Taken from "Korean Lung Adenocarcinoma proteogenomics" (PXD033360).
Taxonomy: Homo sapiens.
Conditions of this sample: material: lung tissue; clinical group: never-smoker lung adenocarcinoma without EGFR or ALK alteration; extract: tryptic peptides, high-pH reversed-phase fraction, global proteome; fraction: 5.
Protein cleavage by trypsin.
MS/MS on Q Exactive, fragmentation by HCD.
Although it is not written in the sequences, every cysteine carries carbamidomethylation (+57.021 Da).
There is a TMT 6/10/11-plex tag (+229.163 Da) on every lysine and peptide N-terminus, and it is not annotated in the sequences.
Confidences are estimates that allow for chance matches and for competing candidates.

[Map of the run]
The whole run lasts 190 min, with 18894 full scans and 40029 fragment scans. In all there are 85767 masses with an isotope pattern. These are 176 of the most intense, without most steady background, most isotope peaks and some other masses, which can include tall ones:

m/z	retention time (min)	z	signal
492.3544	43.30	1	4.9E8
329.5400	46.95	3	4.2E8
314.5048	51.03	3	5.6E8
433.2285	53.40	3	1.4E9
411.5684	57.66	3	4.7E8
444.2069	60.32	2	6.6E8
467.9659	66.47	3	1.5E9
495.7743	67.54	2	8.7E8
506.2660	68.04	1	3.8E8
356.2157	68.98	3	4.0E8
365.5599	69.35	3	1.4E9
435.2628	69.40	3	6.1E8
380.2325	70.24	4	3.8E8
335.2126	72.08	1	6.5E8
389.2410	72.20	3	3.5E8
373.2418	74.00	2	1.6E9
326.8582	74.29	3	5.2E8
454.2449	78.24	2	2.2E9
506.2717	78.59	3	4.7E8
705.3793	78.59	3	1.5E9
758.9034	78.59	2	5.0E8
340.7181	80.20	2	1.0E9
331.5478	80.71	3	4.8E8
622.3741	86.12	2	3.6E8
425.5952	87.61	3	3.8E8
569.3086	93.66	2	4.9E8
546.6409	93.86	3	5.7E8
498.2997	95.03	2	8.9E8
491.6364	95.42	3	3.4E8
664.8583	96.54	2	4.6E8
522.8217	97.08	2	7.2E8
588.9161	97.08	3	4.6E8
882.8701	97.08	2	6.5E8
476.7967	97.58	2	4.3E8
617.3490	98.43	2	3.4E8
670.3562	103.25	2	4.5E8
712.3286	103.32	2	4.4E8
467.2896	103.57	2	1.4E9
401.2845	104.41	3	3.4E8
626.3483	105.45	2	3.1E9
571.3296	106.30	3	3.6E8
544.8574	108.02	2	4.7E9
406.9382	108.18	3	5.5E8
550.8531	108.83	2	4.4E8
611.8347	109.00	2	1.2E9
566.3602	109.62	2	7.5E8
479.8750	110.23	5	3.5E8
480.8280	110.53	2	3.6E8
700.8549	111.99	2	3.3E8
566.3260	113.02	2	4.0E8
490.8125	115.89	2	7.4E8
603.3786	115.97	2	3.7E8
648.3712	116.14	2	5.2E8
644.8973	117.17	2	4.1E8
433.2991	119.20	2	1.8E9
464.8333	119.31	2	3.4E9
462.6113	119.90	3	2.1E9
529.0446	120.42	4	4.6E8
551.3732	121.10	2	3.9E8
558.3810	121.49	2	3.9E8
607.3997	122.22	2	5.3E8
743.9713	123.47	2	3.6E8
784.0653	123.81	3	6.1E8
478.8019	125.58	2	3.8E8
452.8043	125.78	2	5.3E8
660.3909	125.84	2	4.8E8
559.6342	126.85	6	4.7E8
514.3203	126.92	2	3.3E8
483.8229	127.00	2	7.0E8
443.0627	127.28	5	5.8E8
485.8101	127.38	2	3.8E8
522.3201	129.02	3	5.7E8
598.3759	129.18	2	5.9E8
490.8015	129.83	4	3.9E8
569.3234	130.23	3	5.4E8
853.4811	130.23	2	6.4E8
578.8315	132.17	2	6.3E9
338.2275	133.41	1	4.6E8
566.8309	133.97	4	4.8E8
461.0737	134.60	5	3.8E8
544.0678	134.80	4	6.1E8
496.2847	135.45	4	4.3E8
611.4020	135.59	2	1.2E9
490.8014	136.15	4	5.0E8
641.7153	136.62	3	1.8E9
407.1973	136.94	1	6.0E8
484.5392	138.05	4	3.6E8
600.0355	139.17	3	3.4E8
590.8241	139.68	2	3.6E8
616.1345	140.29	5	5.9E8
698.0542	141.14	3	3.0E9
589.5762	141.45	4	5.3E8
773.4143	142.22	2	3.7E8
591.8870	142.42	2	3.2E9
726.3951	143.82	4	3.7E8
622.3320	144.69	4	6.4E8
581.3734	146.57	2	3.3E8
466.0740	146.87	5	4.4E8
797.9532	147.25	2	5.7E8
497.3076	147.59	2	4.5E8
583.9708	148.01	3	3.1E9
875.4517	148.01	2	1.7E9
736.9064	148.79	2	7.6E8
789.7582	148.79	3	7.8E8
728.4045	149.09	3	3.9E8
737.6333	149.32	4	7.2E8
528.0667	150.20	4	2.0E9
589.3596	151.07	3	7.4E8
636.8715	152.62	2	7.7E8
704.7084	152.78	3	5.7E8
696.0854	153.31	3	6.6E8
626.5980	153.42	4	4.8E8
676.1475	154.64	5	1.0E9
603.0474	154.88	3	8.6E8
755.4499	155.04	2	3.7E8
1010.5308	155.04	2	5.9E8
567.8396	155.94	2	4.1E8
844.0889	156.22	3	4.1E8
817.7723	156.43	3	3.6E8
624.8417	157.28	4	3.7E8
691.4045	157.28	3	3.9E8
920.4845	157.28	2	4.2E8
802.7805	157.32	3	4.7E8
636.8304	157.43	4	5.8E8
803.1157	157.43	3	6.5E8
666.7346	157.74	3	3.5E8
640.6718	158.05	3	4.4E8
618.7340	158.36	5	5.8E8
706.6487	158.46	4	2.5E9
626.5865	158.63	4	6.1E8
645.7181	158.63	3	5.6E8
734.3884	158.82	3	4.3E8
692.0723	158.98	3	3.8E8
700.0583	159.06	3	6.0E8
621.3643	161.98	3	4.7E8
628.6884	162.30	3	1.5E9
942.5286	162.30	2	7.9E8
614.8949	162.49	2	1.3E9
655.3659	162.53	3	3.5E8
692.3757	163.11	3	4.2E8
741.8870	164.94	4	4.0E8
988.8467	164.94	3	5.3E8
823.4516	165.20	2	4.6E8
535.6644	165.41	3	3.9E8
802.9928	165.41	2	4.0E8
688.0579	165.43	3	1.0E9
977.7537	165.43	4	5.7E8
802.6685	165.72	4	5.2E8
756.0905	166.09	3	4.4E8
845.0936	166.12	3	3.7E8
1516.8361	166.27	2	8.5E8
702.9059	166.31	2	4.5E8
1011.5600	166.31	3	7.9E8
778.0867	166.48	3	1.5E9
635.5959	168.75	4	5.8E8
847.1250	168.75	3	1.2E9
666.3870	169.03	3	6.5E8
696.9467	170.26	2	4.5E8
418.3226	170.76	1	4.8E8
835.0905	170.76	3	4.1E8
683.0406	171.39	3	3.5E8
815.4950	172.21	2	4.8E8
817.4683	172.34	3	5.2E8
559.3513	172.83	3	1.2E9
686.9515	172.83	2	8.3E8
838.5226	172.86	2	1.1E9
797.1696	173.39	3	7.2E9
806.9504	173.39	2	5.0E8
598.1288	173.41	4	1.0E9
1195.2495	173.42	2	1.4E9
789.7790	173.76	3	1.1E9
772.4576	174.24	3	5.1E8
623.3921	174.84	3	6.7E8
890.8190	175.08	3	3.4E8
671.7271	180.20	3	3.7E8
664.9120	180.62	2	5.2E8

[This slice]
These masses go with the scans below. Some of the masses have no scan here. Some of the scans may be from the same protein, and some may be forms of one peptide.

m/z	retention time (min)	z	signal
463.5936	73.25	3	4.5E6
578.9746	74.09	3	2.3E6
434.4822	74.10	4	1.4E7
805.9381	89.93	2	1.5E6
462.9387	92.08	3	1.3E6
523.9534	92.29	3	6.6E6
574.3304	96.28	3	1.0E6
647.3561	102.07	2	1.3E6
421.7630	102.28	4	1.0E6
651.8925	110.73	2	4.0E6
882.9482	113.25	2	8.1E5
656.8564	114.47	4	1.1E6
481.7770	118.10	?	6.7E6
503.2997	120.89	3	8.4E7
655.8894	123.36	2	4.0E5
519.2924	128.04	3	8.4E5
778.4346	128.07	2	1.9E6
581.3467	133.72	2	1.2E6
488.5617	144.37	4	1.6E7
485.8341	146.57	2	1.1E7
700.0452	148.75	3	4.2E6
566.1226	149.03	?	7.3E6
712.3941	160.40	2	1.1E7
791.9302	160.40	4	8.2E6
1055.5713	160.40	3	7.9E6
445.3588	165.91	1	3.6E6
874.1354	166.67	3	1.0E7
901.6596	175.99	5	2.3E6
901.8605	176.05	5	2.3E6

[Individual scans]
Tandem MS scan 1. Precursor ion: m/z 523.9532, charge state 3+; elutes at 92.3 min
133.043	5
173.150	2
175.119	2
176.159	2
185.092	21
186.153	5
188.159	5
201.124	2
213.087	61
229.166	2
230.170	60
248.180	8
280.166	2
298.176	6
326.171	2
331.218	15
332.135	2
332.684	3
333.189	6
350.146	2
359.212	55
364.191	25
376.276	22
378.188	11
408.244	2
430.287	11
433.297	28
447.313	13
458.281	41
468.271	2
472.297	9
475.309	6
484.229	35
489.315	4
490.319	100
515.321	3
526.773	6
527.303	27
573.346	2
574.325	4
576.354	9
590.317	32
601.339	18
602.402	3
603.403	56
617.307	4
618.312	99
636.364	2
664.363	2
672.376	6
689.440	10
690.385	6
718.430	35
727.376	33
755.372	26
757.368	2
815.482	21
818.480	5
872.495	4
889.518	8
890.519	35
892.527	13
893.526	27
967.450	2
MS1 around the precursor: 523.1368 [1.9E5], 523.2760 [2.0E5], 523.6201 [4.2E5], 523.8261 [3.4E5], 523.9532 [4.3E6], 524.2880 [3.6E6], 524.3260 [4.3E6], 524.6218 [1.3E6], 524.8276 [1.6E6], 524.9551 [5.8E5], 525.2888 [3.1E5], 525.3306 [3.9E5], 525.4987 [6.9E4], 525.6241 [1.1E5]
Annotation: imm C(cam) 133.04 | internal PD-CO 185.09 | internal PD 213.09 | tag ion 230.17 | internal PDI 326.17 | a1 331.22 | internal HPD 350.15 | b1 359.21 | y1 376.28 | b4(2+) 378.19 | y6(2+) 408.24 | a2 430.29 | y2 433.30 | b2 458.28 | b6(2+) 484.23 | y3 490.32 | a3 590.32 | y4 603.40 | b3 618.31 | y5 718.43 | a4 727.38 | b4 755.37 | y6 815.48 | b6 967.45
Best candidate: EVCHPDIGGK
Conf.: 99%
From: Anoctamin-6 (ANO6, Q4KMQ2)

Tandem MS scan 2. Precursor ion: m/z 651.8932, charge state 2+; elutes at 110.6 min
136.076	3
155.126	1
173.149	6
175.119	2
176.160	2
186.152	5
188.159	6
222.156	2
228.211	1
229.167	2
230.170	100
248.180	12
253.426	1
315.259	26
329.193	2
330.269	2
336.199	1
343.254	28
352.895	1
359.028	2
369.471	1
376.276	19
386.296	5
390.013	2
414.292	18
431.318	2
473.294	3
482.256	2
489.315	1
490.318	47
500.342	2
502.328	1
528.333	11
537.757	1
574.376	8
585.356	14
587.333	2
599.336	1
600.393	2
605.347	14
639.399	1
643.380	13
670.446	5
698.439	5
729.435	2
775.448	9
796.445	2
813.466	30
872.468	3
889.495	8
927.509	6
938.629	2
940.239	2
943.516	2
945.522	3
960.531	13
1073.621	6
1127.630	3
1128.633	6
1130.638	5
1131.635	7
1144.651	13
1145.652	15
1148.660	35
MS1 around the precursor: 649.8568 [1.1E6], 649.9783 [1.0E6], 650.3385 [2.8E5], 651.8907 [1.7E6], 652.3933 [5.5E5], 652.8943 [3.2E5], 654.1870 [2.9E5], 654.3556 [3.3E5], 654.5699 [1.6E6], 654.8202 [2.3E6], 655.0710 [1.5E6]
Annotation: tag ion 230.17 | a1 315.26 | b1 343.25 | y1 376.28 | a2 386.30 | b2 414.29 | y2-NH3 473.29 | y2 490.32 | a3 500.34 | b3 528.33 | b4 585.36 | y3-H2O 587.33 | y3 605.35 | precursor-NH3(2+) 643.38 | a5 670.45 | b5 698.44 | y5 775.45 | b6-NH3 796.45 | b6 813.47 | y6-NH3 872.47 | y6 889.50 | b7 927.51 | y7 960.53
Best candidate: LANGLDNK
Conf.: 99%
From: Small ribosomal subunit protein uS13 (RPS18, P62269)

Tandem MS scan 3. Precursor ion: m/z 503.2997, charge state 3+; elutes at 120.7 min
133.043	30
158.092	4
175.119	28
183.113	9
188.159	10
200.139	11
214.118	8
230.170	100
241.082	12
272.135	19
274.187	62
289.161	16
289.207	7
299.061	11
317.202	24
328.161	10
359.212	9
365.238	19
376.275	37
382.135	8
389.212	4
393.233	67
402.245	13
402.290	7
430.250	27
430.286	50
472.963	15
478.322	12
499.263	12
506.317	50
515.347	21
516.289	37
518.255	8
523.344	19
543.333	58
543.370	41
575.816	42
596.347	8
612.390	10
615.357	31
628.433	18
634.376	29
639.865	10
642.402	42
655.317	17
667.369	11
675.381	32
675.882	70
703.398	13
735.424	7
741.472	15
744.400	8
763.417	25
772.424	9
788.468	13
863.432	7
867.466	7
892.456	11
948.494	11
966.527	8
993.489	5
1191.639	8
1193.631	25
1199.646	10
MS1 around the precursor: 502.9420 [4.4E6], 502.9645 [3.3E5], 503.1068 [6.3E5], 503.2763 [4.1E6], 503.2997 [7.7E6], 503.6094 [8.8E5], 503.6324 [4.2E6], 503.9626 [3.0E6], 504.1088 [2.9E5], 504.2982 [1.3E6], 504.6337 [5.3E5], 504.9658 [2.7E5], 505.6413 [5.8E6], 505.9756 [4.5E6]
Annotation: imm C(cam) 133.04 | tag ion 230.17 | a1 289.21 | b1 317.20 | y1 376.28 | a2 402.29 | b2 430.29 | y2-NH3 515.35 | b3 543.37 | y7(2+) 596.35 | y3-NH3 628.43 | b4 703.40 | y4-NH3 788.47 | b5 863.43 | y5-NH3 948.49
Best candidate: SILCCLRK
Conf.: 99%
From: Prostaglandin E synthase 3 (PTGES3, Q15185)

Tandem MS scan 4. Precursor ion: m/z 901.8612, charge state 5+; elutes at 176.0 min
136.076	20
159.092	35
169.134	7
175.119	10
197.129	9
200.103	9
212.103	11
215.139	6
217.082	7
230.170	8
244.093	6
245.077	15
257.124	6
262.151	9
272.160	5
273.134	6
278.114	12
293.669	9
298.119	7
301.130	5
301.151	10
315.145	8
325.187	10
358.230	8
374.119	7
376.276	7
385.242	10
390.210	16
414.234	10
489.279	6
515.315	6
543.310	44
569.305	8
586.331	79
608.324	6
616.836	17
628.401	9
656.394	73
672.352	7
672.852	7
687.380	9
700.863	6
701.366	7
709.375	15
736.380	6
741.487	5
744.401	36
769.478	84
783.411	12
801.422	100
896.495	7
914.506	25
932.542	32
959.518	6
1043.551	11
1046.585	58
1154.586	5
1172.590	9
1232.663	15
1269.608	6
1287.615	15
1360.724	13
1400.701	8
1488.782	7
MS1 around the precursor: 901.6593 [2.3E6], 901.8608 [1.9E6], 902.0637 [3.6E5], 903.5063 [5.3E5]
Annotation: imm Y 136.08 | imm W 159.09 | internal PV-CO 169.13 | y1 175.12 | internal PV 197.13 | internal AQ 200.10 | internal LT 215.14 | internal DE-CO 217.08 | tag ion 230.17 | internal QD 244.09 | internal DE 245.08 | internal QGA 257.12 | y2 262.15 | internal SAI 272.16 | internal NW-CO 273.13 | internal YN 278.11 | y5(2+) 293.67 | internal NW 301.13 | internal TAQ 301.15 | internal WQ 315.15 | internal PVQ 325.19 | b1 358.23 | internal DEE 374.12 | internal SAIL 385.24 | y3 390.21 | internal LTAQ 414.23 | y4 489.28 | a3 515.32 | b3 543.31 | y5-NH3 569.31 | y5 586.33 | a4 628.40 | b4 656.39 | y6 687.38 | a5 741.49 | y7 744.40 | b5 769.48 | y8-H2O 783.41 | y8 801.42 | y9-H2O 896.50 | y9 914.51 | b6 932.54 | y10 1043.55 | b7 1046.59 | y11-H2O 1154.59 | y11 1172.59 | b8 1232.66 | y12-H2O 1269.61 | y12 1287.62 | b9 1360.72 | y13 1400.70 | b11 1488.78
Best candidate: QGQIIYNWQGAQSTQDEVAASAILTAQLDEELGGTPVQSR isolated at M+3
Conf.: 98%
From: Gelsolin (GSN, P06396)

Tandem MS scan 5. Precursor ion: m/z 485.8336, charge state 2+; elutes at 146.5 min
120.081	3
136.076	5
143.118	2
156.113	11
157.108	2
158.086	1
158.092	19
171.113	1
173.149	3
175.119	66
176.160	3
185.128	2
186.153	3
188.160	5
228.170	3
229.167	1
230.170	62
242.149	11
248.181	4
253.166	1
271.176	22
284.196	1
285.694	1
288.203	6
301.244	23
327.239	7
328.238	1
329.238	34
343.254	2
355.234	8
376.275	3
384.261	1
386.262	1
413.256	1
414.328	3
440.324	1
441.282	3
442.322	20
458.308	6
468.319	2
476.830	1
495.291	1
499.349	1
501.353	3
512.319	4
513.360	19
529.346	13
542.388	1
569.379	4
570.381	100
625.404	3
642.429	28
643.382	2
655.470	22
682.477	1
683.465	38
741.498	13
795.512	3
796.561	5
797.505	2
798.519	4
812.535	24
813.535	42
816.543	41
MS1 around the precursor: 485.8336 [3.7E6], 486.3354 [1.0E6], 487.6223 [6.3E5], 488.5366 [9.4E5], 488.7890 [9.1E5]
Annotation: internal GL-CO 143.12 | y1-H2O 157.11 | y1-NH3 158.09 | internal GL 171.11 | y1 175.12 | internal LA 185.13 | tag ion 230.17 | internal LAG 242.15 | y2-NH3 271.18 | internal GLI 284.20 | y2 288.20 | a1 301.24 | b1 329.24 | internal LAGL 355.23 | y3-NH3 384.26 | a2 414.33 | y4-NH3 441.28 | b2 442.32 | y4 458.31 | precursor-H2O(2+) 476.83 | y5-NH3 512.32 | b3 513.36 | y5 529.35 | a4 542.39 | b4 570.38 | y6-NH3 625.40 | y6 642.43 | a5 655.47 | b5 683.47
Best candidate: VLAGLIR
Conf.: 50%
Lower-ranked matches: VLAGILR (50%)
From: Rotatin (RTTN, Q86VV8) (or a close relative)

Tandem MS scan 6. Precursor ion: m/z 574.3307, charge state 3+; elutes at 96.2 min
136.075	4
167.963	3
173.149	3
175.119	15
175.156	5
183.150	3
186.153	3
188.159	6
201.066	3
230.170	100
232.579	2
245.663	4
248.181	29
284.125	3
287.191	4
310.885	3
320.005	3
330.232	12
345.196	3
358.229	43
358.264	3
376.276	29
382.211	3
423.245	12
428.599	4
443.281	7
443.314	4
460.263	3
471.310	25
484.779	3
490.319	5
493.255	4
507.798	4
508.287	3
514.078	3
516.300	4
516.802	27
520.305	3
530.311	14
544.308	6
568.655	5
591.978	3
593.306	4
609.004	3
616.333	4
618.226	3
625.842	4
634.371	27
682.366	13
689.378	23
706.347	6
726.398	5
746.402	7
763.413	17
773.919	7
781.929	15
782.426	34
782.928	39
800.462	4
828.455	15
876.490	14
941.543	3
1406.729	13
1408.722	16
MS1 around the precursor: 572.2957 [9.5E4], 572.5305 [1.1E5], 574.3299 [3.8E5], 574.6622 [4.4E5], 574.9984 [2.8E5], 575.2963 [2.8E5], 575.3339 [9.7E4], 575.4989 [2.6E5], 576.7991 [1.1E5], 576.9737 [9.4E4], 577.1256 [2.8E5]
Annotation: tag ion 230.17 | y2(2+) 245.66 | a1 330.23 | b1 358.23 | y1-H2O 358.26 | y1 376.28 | y5(2+) 382.21 | b4(2+) 423.25 | a2 443.31 | b2 471.31 | y2 490.32 | y7-H2O(2+) 507.80 | y7-NH3(2+) 508.29 | y7(2+) 516.80 | b6(2+) 544.31 | precursor-NH3(3+) 568.66 | b8(2+) 616.33 | y8(2+) 625.84 | y4 634.37 | b3 689.38 | y5 763.41 | b4-NH3 828.46 | y6 876.49 | b5-NH3 941.54
Best candidate: QIW[Dioxidation]RIEGSNK
Conf.: 90%
From: Gelsolin (GSN, P06396)

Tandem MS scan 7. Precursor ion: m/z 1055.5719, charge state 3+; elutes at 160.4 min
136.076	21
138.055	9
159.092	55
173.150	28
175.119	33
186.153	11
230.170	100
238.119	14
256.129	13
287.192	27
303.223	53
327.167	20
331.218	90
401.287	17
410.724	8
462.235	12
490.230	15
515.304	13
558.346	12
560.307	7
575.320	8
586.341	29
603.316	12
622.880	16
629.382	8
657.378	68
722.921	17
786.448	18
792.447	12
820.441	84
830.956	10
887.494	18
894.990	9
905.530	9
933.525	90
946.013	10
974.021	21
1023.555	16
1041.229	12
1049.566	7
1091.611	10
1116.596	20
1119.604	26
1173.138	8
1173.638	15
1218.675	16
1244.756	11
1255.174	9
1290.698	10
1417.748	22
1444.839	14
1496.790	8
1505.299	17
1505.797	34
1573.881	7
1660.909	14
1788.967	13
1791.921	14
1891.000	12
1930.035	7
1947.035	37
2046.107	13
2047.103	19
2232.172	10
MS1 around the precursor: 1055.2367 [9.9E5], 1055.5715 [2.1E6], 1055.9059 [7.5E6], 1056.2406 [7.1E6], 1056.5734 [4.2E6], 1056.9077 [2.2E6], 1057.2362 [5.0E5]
Annotation: imm Y 136.08 | imm W 159.09 | y1 175.12 | tag ion 230.17 | internal PSA-H2O 238.12 | internal PSA 256.13 | a1 303.22 | internal PSAA 327.17 | b1 331.22 | y3 401.29 | internal PSAAY 490.23 | b3 515.30 | a4 558.35 | b4 586.34 | internal PSAAYL 603.32 | y9(2+) 622.88 | a5 629.38 | b5 657.38 | y11(2+) 722.92 | y7 786.45 | a6 792.45 | b6 820.44 | y13(2+) 830.96 | y8 887.49 | y15(2+) 894.99 | a7 905.53 | b7 933.53 | y17(2+) 974.02 | y18(2+) 1023.56 | precursor-H2O(3+) 1049.57 | a8 1091.61 | y19(2+) 1116.60 | b8 1119.60 | y20(2+) 1173.14 | y20(2+)+i 1173.64 | b9 1218.68 | y9 1244.76 | y25(2+) 1417.75 | y11 1444.84 | y12 1573.88 | y13 1660.91 | y15 1788.97 | b16 1791.92 | y17 1947.04 | y18 2046.11 | y18+i 2047.10 | y19 2232.17
Best candidate: TPSAAYLWVGTGASEAEKTGAQELLR
Conf.: 99%
From: Gelsolin (GSN, P06396)

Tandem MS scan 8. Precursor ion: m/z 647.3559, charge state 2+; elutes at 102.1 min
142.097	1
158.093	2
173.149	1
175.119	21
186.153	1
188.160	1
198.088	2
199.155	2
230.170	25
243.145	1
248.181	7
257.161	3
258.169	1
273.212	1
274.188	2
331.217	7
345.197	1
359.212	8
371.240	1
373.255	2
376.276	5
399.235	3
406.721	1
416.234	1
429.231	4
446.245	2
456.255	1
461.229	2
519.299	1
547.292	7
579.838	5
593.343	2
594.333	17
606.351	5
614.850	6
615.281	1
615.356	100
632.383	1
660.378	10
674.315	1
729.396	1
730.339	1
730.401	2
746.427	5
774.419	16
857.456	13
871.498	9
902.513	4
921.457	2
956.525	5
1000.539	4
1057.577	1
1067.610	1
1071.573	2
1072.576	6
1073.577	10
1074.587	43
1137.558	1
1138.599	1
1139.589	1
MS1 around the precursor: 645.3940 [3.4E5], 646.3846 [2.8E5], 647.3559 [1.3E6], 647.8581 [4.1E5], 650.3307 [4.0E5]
Annotation: y1-NH3 158.09 | y1 175.12 | tag ion 230.17 | y2-NH3 257.16 | y2 274.19 | a1 331.22 | b1 359.21 | y3 373.26 | b2 446.25 | a3 519.30 | b3 547.29 | precursor-CH4SO(2+) 615.36 | a4 632.38 | b4 660.38 | a5 746.43 | b5 774.42 | b6-CH4SO 857.46 | y8-CH4SO 871.50 | b6 921.46 | b7-CH4SO 956.53
Best candidate: ESTLNM[Oxidation]VVR
Conf.: 99%
From: Serine protease HTRA1 (HTRA1, Q92743)

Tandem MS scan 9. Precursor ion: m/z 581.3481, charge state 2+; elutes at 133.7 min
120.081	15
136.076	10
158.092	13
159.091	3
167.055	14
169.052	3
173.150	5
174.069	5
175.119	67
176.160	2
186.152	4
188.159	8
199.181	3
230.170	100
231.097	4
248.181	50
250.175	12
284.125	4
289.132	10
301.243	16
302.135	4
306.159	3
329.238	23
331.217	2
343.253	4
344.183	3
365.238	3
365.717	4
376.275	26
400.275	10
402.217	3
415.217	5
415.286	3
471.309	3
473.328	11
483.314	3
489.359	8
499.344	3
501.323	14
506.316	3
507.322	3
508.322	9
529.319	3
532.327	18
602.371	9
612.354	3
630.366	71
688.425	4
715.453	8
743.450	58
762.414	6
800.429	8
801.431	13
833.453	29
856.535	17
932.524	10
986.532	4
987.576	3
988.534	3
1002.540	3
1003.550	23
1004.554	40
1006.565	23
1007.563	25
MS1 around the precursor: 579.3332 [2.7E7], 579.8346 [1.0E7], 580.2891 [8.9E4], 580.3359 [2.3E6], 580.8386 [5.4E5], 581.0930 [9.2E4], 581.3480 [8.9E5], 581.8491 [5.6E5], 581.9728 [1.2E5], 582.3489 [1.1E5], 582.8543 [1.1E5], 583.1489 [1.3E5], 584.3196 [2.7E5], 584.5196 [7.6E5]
Annotation: y1-NH3 158.09 | y1 175.12 | tag ion 230.17 | internal TE 231.10 | internal ATE-H2O 284.13 | y2-NH3 289.13 | a1 301.24 | internal ATE 302.14 | y2 306.16 | b1 329.24 | internal TEL 344.18 | b2 400.28 | y3-NH3 402.22 | internal ATEL 415.22 | a3 473.33 | b3-H2O 483.31 | b3 501.32 | y4 532.33 | a4 602.37 | b4-H2O 612.35 | b4 630.37 | a5 715.45 | b5 743.45 | y6 762.41 | y7 833.45 | b6 856.54 | b7 987.58
Best candidate: VATELIMR
Conf.: 99%
From: Ras-related protein Rab-43 (RAB43, Q86YS6)

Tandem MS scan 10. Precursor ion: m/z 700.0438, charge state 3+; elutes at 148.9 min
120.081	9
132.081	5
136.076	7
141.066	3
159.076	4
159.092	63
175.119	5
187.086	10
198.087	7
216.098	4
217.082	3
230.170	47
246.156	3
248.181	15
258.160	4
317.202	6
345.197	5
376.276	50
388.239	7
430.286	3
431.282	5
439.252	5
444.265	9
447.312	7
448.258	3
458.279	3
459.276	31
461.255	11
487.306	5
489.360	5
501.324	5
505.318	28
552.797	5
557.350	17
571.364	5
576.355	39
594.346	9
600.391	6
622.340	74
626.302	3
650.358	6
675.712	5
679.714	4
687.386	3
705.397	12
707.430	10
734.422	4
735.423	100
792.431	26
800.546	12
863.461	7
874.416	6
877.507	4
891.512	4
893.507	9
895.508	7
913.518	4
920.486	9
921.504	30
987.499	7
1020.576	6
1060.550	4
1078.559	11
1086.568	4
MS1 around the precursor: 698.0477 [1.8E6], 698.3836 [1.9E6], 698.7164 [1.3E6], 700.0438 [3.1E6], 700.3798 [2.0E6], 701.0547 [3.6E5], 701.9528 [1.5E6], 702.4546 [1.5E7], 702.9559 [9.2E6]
Annotation: imm Y 136.08 | internal GT-H2O 141.07 | internal GT 159.08 | imm W 159.09 | internal GTG-H2O 198.09 | internal GTG 216.10 | internal SE 217.08 | tag ion 230.17 | b1 317.20 | y1 376.28 | b2 388.24 | a3 431.28 | b3 459.28 | y2-H2O 487.31 | y2 505.32 | y3 576.36 | a4 594.35 | b4 622.34 | y4-H2O 687.39 | y4 705.40 | a5 707.43 | b5 735.42 | y5 792.43 | y6 863.46 | a6 893.51 | y7 920.49 | b6 921.50 | b7 1020.58 | y9-H2O 1060.55 | y9 1078.56
Best candidate: SAAYLWVGTGASEAEK
Conf.: 99%
From: Gelsolin (GSN, P06396)

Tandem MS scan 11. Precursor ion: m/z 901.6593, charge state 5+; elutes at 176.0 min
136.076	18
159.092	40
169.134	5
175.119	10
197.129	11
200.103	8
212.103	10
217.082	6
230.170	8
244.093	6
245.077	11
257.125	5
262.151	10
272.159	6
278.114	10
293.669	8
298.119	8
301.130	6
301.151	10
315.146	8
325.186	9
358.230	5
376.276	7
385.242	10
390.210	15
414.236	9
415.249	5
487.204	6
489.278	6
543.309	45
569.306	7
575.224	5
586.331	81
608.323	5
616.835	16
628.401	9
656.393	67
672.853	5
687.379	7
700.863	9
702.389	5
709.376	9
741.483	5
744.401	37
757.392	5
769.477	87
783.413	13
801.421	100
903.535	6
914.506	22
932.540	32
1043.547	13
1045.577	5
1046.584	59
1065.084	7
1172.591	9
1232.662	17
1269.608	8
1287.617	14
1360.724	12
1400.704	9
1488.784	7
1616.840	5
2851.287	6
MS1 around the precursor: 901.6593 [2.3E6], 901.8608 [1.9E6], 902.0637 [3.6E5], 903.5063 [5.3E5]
Annotation: imm Y 136.08 | imm W 159.09 | internal PV-CO 169.13 | y1 175.12 | internal PV 197.13 | internal AQ 200.10 | internal DE-CO 217.08 | tag ion 230.17 | internal QD 244.09 | internal DE 245.08 | internal QGA 257.13 | y2 262.15 | internal SAI 272.16 | internal YN 278.11 | y5(2+) 293.67 | internal NW 301.13 | internal TAQ 301.15 | internal WQ 315.15 | internal PVQ 325.19 | b1 358.23 | internal SAIL 385.24 | y3 390.21 | internal LTAQ 414.24 | b2 415.25 | internal LDEE 487.20 | y4 489.28 | b3 543.31 | y5-NH3 569.31 | y5 586.33 | a4 628.40 | b4 656.39 | y6 687.38 | a5 741.48 | y7 744.40 | b5 769.48 | y8-H2O 783.41 | y8 801.42 | y9 914.51 | b6 932.54 | y10 1043.55 | b7 1046.58 | y11 1172.59 | b8 1232.66 | y12-H2O 1269.61 | y12 1287.62 | b9 1360.72 | y13 1400.70 | b11 1488.78 | b12 1616.84
Best candidate: QGQIIYNWQGAQSTQDEVAASAILTAQLDEELGGTPVQSR isolated at M+2
Conf.: 95%
From: Gelsolin (GSN, P06396)

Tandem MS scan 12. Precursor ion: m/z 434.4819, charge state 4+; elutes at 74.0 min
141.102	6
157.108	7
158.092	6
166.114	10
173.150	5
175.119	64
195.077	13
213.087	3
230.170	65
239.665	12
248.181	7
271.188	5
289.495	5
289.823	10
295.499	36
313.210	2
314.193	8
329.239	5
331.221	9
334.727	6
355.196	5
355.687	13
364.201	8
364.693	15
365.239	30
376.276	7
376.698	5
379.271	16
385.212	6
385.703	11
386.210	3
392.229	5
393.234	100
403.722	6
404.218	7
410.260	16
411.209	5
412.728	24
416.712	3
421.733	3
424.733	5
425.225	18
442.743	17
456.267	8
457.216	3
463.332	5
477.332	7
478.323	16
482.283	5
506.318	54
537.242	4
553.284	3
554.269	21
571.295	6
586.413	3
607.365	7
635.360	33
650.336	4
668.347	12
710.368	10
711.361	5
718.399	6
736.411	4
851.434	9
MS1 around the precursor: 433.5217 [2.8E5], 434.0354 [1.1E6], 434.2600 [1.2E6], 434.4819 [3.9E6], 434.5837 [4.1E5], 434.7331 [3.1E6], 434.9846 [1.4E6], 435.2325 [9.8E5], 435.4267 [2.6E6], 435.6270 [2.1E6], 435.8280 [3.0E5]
Annotation: y1-H2O 157.11 | y1-NH3 158.09 | y2(2+) 166.11 | y1 175.12 | internal DP 213.09 | tag ion 230.17 | y7(3+) 295.50 | y2-H2O 313.21 | y2-NH3 314.19 | y2 331.22 | a1 365.24 | y6-H2O(2+) 385.21 | y6-NH3(2+) 385.70 | b1 393.23 | y7(2+) 442.74 | internal ANRD 457.22 | a2 478.32 | b2 506.32 | internal PANRD 554.27 | a3 607.37 | b3 635.36 | internal PANRDR 710.37 | b4-H2O 718.40 | b4 736.41 | b5 851.43
Best candidate: YIETDPANRDRR
Conf.: 98%
From: Gelsolin (GSN, P06396)

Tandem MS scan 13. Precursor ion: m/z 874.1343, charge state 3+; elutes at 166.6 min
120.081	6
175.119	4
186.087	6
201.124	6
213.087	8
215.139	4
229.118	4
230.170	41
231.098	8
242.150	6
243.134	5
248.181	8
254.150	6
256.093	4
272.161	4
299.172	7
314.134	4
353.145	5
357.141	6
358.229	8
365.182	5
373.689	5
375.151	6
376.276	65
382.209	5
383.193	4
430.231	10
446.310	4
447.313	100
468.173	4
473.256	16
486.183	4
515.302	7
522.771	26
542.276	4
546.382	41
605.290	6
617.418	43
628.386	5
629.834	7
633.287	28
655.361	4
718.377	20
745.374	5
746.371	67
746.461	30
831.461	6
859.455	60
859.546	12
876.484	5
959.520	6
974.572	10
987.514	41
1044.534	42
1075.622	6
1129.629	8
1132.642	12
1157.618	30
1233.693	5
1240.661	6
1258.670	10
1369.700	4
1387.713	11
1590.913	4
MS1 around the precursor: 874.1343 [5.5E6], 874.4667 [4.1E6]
Annotation: internal QG 186.09 | internal DL-CO 201.12 | internal TE-H2O 213.09 | internal LT 215.14 | internal DL 229.12 | tag ion 230.17 | internal TE 231.10 | internal IQ 242.15 | internal LE 243.13 | internal GLT-H2O 254.15 | internal GLT 272.16 | internal IQG 299.17 | b1 358.23 | internal TGTD 375.15 | y1 376.28 | y2 447.31 | b2 473.26 | y3 546.38 | a3 605.29 | y4 617.42 | b3 633.29 | a4 718.38 | b4 746.37 | y5 746.46 | a5 831.46 | b5 859.46 | y6 859.55 | a6 959.52 | y7 974.57 | b6 987.51 | b7 1044.53 | y8 1075.62 | a8 1129.63 | y9 1132.64 | b8 1157.62 | y10 1233.69 | b9-H2O 1240.66 | b9 1258.67 | b10-H2O 1369.70 | b10 1387.71
Best candidate: QDCIIQGLTETGTDLEAVAK
Conf.: 99%
From: eIF5-mimic protein 2 (BZW1, Q7L1Q6)

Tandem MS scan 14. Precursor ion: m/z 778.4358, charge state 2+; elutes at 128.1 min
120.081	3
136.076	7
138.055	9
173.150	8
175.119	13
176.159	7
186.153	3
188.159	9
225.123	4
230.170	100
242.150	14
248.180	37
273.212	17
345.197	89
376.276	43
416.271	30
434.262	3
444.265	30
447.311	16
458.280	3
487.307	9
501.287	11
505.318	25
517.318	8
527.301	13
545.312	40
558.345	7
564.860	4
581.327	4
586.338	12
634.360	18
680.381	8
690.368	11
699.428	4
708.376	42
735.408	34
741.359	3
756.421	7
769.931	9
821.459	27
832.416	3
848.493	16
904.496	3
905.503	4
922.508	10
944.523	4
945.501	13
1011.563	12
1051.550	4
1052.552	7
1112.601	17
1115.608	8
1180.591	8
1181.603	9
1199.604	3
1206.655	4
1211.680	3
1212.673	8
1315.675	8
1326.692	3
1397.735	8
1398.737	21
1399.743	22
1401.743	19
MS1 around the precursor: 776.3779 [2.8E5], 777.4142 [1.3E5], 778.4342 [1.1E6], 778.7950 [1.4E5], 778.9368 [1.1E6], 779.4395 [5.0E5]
Annotation: imm Y 136.08 | tag ion 230.17 | b1 345.20 | y1 376.28 | a2 416.27 | b2 444.27 | y2-H2O 487.31 | y2 505.32 | a3 517.32 | b3-H2O 527.30 | b3 545.31 | y3 634.36 | a4 680.38 | b4-H2O 690.37 | b4 708.38 | y4 735.41 | b5 821.46 | y5 848.49 | b6-H2O 904.50 | b6 922.51 | y6 1011.56 | b7 1051.55 | y7 1112.60 | b8 1180.59 | b8+i 1181.60 | y8 1211.68
Best candidate: DVTYLTEEK
Conf.: 99%
From: Ubiquitin-protein ligase E3A (UBE3A, Q05086)

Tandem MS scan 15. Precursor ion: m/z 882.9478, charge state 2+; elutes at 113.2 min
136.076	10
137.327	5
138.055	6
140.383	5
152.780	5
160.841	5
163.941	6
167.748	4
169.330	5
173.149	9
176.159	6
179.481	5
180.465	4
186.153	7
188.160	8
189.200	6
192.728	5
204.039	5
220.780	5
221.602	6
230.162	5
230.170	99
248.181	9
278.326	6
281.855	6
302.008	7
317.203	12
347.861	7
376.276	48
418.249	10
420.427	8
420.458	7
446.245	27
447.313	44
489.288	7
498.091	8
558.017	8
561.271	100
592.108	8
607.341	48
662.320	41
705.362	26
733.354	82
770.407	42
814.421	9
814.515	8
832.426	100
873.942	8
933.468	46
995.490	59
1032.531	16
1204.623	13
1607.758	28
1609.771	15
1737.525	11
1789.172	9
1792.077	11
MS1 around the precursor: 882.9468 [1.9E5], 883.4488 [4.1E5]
Annotation: none
Best candidate: unknown

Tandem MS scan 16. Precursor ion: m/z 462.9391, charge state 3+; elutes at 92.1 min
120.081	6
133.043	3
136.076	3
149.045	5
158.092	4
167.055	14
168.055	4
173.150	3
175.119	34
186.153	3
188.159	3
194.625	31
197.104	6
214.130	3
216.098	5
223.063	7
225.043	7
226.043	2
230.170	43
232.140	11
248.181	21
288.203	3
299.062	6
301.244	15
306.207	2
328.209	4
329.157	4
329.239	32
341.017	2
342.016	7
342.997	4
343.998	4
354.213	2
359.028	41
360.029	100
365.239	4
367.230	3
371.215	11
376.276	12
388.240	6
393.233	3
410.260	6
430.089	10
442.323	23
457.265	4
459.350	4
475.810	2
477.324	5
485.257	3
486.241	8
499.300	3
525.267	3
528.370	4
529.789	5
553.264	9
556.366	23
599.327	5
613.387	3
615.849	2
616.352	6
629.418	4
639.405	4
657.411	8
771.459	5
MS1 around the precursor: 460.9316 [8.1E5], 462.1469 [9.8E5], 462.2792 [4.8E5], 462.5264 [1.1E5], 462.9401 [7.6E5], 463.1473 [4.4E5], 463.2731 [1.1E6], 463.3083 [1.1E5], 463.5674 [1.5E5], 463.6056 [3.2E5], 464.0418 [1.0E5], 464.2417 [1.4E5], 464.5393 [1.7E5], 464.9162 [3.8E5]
Annotation: y1-NH3 158.09 | y1 175.12 | y3(2+) 194.63 | tag ion 230.17 | a1 301.24 | internal DGR 329.16 | b1 329.24 | y3-NH3 371.22 | y3 388.24 | b2 442.32 | precursor-NH3(3+) 457.27 | y4-H2O 485.26 | y4-NH3 486.24 | a3 528.37 | y9(2+) 529.79 | b3 556.37 | y5-NH3 599.33 | y5 616.35 | a4 629.42 | b4-H2O 639.41 | b4 657.41 | b5 771.46
Best candidate: VLNTNIDGRR
Conf.: 99%
From: Small ribosomal subunit protein uS13 (RPS18, P62269)

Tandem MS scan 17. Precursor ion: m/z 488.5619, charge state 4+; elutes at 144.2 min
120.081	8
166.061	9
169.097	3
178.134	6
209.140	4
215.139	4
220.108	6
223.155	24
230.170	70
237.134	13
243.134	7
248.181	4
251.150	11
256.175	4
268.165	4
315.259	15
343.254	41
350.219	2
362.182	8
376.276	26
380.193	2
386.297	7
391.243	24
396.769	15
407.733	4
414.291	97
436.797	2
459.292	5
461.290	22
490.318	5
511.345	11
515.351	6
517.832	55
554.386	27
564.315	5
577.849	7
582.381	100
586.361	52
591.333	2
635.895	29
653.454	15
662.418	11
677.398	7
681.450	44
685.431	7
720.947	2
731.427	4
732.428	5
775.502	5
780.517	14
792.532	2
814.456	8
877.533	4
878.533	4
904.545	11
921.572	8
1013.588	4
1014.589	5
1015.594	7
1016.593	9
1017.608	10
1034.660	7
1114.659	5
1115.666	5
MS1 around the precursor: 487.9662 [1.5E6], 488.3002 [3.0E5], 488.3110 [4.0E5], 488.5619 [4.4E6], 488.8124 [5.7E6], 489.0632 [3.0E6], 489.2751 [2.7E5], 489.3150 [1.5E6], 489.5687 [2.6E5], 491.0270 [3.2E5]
Annotation: imm F 120.08 | internal AP 169.10 | internal VH-CO 209.14 | internal IE-CO 215.14 | internal HI-CO 223.16 | tag ion 230.17 | internal VH 237.13 | internal IE 243.13 | internal HI 251.15 | internal PAV 268.17 | a1 315.26 | b1 343.25 | internal VHI 350.22 | internal HIE-H2O 362.18 | y1 376.28 | internal HIE 380.19 | a2 386.30 | y7(3+) 391.24 | y4(2+) 396.77 | b2 414.29 | b7(2+) 459.29 | y5(2+) 461.29 | b3 511.35 | y2-NH3 515.35 | y6(2+) 517.83 | a4 554.39 | y7-NH3(2+) 577.85 | b4 582.38 | y7(2+) 586.36 | y8(2+) 635.90 | a5 653.45 | y3-NH3 662.42 | b5 681.45 | y9(2+) 685.43 | y10(2+) 720.95 | y4-NH3 775.50 | b6 780.52 | y4 792.53 | y5-NH3 904.55 | y5 921.57 | y6 1034.66
Best candidate: IAPAVVHIELFRK
Conf.: 99%
From: Serine protease HTRA1 (HTRA1, Q92743)

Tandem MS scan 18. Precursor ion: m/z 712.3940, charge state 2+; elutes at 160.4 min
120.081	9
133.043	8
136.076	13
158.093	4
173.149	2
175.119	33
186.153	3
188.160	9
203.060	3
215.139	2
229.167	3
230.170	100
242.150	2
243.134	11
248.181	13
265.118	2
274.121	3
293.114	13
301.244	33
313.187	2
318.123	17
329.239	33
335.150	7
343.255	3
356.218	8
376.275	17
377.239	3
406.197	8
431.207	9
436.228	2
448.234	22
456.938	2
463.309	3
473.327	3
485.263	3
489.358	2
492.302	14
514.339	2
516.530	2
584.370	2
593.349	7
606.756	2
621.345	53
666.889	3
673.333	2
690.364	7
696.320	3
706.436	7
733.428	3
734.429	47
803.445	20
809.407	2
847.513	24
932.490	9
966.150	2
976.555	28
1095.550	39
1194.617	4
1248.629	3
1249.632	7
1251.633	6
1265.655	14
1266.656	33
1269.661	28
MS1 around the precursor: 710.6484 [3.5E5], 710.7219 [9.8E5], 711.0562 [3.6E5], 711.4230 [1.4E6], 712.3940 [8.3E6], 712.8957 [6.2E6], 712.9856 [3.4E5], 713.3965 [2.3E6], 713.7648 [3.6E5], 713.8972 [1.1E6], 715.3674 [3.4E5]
Annotation: imm C(cam) 133.04 | imm Y 136.08 | y1-NH3 158.09 | y1 175.12 | internal EI-CO 215.14 | tag ion 230.17 | internal EI 243.13 | internal YE-CO 265.12 | internal LC 274.12 | internal YE 293.11 | a1 301.24 | y2-NH3 318.12 | b1 329.24 | y2 335.15 | internal EIL 356.22 | internal YEI 406.20 | y3-NH3 431.21 | y3 448.23 | internal EILE 485.26 | b2 492.30 | a3 593.35 | b3 621.35 | y5-NH3 673.33 | y5 690.36 | a4 706.44 | b4 734.43 | y6 803.45 | b5 847.51 | y7 932.49 | b6 976.56 | y8 1095.55
Best candidate: VYEILELCR
Conf.: 99%
From: Ubiquitin-protein ligase E3A (UBE3A, Q05086)

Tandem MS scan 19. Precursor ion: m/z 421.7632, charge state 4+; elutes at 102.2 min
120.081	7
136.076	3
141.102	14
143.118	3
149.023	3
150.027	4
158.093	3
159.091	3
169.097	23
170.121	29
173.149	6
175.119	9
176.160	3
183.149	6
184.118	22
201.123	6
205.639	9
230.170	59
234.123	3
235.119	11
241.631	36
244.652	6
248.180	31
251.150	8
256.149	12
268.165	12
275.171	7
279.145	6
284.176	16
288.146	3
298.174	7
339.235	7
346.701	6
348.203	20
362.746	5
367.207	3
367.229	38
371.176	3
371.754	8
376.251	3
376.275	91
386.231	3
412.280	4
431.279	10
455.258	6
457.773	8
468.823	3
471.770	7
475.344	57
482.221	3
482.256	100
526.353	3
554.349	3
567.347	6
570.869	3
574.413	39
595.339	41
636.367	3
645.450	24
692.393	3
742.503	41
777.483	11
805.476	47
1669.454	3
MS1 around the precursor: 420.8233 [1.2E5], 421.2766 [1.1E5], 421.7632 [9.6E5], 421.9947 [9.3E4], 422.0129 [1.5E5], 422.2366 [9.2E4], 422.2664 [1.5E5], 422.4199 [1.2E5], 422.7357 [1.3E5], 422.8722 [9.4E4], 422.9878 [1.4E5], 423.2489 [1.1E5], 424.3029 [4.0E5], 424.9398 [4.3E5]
Annotation: internal PA-CO 141.10 | internal PA 169.10 | b1(2+) 184.12 | tag ion 230.17 | internal HP 235.12 | b2(2+) 241.63 | internal LH 251.15 | internal PAV 268.17 | b3(2+) 298.17 | a1 339.24 | b4(2+) 346.70 | internal PLH 348.20 | b1 367.23 | y5(2+) 371.75 | y1 376.28 | b6(2+) 471.77 | y2 475.34 | b2 482.26 | a3 567.35 | y3 574.41 | b3 595.34 | y4 645.45 | b4 692.39 | y5 742.50 | a5 777.48 | b5 805.48
Best candidate: HDLPLHPAVVK
Conf.: 99%
From: Probable ATP-dependent RNA helicase DDX56 (DDX56, Q9NY93)

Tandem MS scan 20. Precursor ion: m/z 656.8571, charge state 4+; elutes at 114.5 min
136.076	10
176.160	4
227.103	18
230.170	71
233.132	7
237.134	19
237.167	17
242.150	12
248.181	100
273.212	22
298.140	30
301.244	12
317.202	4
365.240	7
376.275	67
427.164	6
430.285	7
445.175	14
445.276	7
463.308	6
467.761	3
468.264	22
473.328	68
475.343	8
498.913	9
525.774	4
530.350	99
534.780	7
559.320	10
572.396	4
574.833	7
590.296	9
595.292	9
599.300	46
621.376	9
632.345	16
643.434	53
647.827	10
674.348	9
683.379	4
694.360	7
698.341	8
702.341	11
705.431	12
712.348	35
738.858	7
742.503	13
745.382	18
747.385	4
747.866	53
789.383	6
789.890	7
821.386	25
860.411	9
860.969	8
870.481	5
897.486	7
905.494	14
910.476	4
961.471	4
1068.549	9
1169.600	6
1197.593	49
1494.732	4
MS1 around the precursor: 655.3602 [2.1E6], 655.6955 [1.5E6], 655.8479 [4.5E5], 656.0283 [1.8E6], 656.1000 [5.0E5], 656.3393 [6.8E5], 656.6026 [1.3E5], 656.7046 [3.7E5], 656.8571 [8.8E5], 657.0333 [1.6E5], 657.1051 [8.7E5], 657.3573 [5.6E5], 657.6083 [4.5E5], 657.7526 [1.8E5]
Annotation: internal EP 227.10 | tag ion 230.17 | internal HV 237.13 | y2(2+) 237.17 | internal LQ 242.15 | internal PEA 298.14 | a1 301.24 | y1 376.28 | internal PEAM[Oxidation] 445.18 | y2 473.33 | b8-H2O(2+) 525.77 | y3 530.35 | b8(2+) 534.78 | b9-H2O(2+) 590.30 | b9(2+) 599.30 | y4 643.43 | b10(2+) 647.83 | b11(2+) 712.35 | b12-H2O(2+) 738.86 | y5 742.50 | b12(2+) 747.87 | b13(2+) 821.39 | b6 910.48 | b8 1068.55 | a9 1169.60 | b9 1197.59 | b12 1494.73
Best candidate: VHVSEEGTEPEAM[Oxidation]LQVLGPK
Conf.: 99%
From: Gelsolin (GSN, P06396)

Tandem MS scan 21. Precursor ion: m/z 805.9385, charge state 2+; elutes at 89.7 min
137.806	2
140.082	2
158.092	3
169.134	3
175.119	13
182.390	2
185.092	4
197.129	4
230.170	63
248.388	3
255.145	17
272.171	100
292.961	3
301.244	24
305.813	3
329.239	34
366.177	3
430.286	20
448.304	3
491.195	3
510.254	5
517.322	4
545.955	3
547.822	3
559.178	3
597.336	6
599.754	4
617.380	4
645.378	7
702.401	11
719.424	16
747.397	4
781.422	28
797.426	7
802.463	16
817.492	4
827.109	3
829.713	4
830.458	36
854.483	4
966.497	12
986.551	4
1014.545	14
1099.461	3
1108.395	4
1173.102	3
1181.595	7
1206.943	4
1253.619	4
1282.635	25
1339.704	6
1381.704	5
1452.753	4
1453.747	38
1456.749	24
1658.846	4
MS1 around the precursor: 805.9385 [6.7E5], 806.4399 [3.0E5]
Annotation: y1-NH3 158.09 | internal PV-CO 169.13 | y1 175.12 | internal PS 185.09 | internal PV 197.13 | tag ion 230.17 | y2-NH3 255.15 | y2 272.17 | a1 301.24 | b1 329.24 | b2 430.29 | internal PSPVE 510.25 | b3 517.32 | y5 597.34 | a4 617.38 | b4 645.38 | b5 702.40 | y7 781.42 | precursor-NH3(2+) 797.43 | a6 802.46 | b6 830.46 | y9 966.50 | a8 986.55 | b8 1014.55 | y11 1181.60 | y12 1282.64 | b11 1339.70
Best candidate: VTSQGQPSPVEPR
Conf.: 99%
From: Ral GTPase-activating protein subunit alpha-2 (RALGAPA2, Q2PPJ7)

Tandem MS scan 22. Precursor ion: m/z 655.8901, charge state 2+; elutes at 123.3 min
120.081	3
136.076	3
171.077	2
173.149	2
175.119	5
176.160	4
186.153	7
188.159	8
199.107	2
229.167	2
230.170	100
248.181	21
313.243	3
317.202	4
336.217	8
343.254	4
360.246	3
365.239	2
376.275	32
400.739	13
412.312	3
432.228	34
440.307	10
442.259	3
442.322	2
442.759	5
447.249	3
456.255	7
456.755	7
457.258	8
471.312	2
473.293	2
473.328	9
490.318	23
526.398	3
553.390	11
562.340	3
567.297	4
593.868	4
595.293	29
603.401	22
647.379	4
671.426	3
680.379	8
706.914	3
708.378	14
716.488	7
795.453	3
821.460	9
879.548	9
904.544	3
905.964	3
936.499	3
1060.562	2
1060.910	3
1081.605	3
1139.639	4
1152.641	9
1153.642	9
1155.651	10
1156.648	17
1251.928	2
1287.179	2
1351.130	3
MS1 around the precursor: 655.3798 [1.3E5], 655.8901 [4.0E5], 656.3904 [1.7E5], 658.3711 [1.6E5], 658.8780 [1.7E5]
Annotation: imm Y 136.08 | tag ion 230.17 | b1 317.20 | y1 376.28 | b2 432.23 | y2-NH3 473.29 | y2 490.32 | a3 567.30 | b3 595.29 | y3 603.40 | precursor-NH3(2+) 647.38 | a4 680.38 | b4 708.38 | y4 716.49 | b5 821.46 | y5 879.55
Best candidate: SDYILNK
Conf.: 99%
From: Ubiquitin-protein ligase E3A (UBE3A, Q05086)

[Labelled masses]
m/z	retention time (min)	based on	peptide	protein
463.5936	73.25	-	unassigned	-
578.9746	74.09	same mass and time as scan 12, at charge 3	YIETDPANRDRR	GSN
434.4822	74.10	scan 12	YIETDPANRDRR	GSN
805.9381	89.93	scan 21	VTSQGQPSPVEPR	RALGAPA2
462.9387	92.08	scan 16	VLNTNIDGRR	RPS18
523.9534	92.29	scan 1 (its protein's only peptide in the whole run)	EVCHPDIGGK	ANO6 (rests on one peptide)
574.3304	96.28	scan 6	QIW[Dioxidation]RIEGSNK	GSN
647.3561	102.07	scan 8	ESTLNM[Oxidation]VVR	HTRA1
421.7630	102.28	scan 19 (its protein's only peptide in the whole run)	HDLPLHPAVVK	DDX56 (rests on one peptide)
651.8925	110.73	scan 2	LANGLDNK	RPS18
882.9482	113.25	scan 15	unassigned	-
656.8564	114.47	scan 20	VHVSEEGTEPEAM[Oxidation]LQVLGPK	GSN
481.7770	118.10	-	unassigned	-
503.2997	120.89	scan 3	SILCCLRK	PTGES3
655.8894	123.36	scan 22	SDYILNK	UBE3A
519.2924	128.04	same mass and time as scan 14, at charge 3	DVTYLTEEK	UBE3A
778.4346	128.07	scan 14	DVTYLTEEK	UBE3A
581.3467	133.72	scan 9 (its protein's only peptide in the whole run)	VATELIMR	RAB43 (rests on one peptide)
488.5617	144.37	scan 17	IAPAVVHIELFRK	HTRA1
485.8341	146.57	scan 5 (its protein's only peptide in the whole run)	VLAGLIR (I or L uncertain)	RTTN (or a close relative) (rests on one peptide)
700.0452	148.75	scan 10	SAAYLWVGTGASEAEK	GSN
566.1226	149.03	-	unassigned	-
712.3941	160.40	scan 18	VYEILELCR	UBE3A
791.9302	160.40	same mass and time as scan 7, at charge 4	TPSAAYLWVGTGASEAEKTGAQELLR	GSN
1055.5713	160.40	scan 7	TPSAAYLWVGTGASEAEKTGAQELLR	GSN
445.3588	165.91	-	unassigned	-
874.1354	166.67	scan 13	QDCIIQGLTETGTDLEAVAK	BZW1
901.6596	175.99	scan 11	QGQIIYNWQGAQSTQDEVAASAILTAQLDEELGGTPVQSR isolated at M+2	GSN
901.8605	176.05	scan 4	QGQIIYNWQGAQSTQDEVAASAILTAQLDEELGGTPVQSR isolated at M+3	GSN

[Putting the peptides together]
- Scans 2 and 16: 2 peptides of Small ribosomal subunit protein uS13 (RPS18, P62269). These scans cover residues 15-24 and 99-106 of its 152 residues.
- Scans 4, 6, 7, 10, 11, 12 and 20: 6 peptides of Gelsolin (GSN, P06396). These scans cover residues 258-277, 448-457, 486-525, 598-623 and 730-741 of its 782 residues.
- Scans 8 and 17: 2 peptides of Serine protease HTRA1 (HTRA1, Q92743). These scans cover residues 179-191 and 455-463 of its 480 residues.
- Scans 14, 18 and 22: 3 peptides of Ubiquitin-protein ligase E3A (UBE3A, Q05086). These scans cover residues 124-141 and 718-724 of its 875 residues.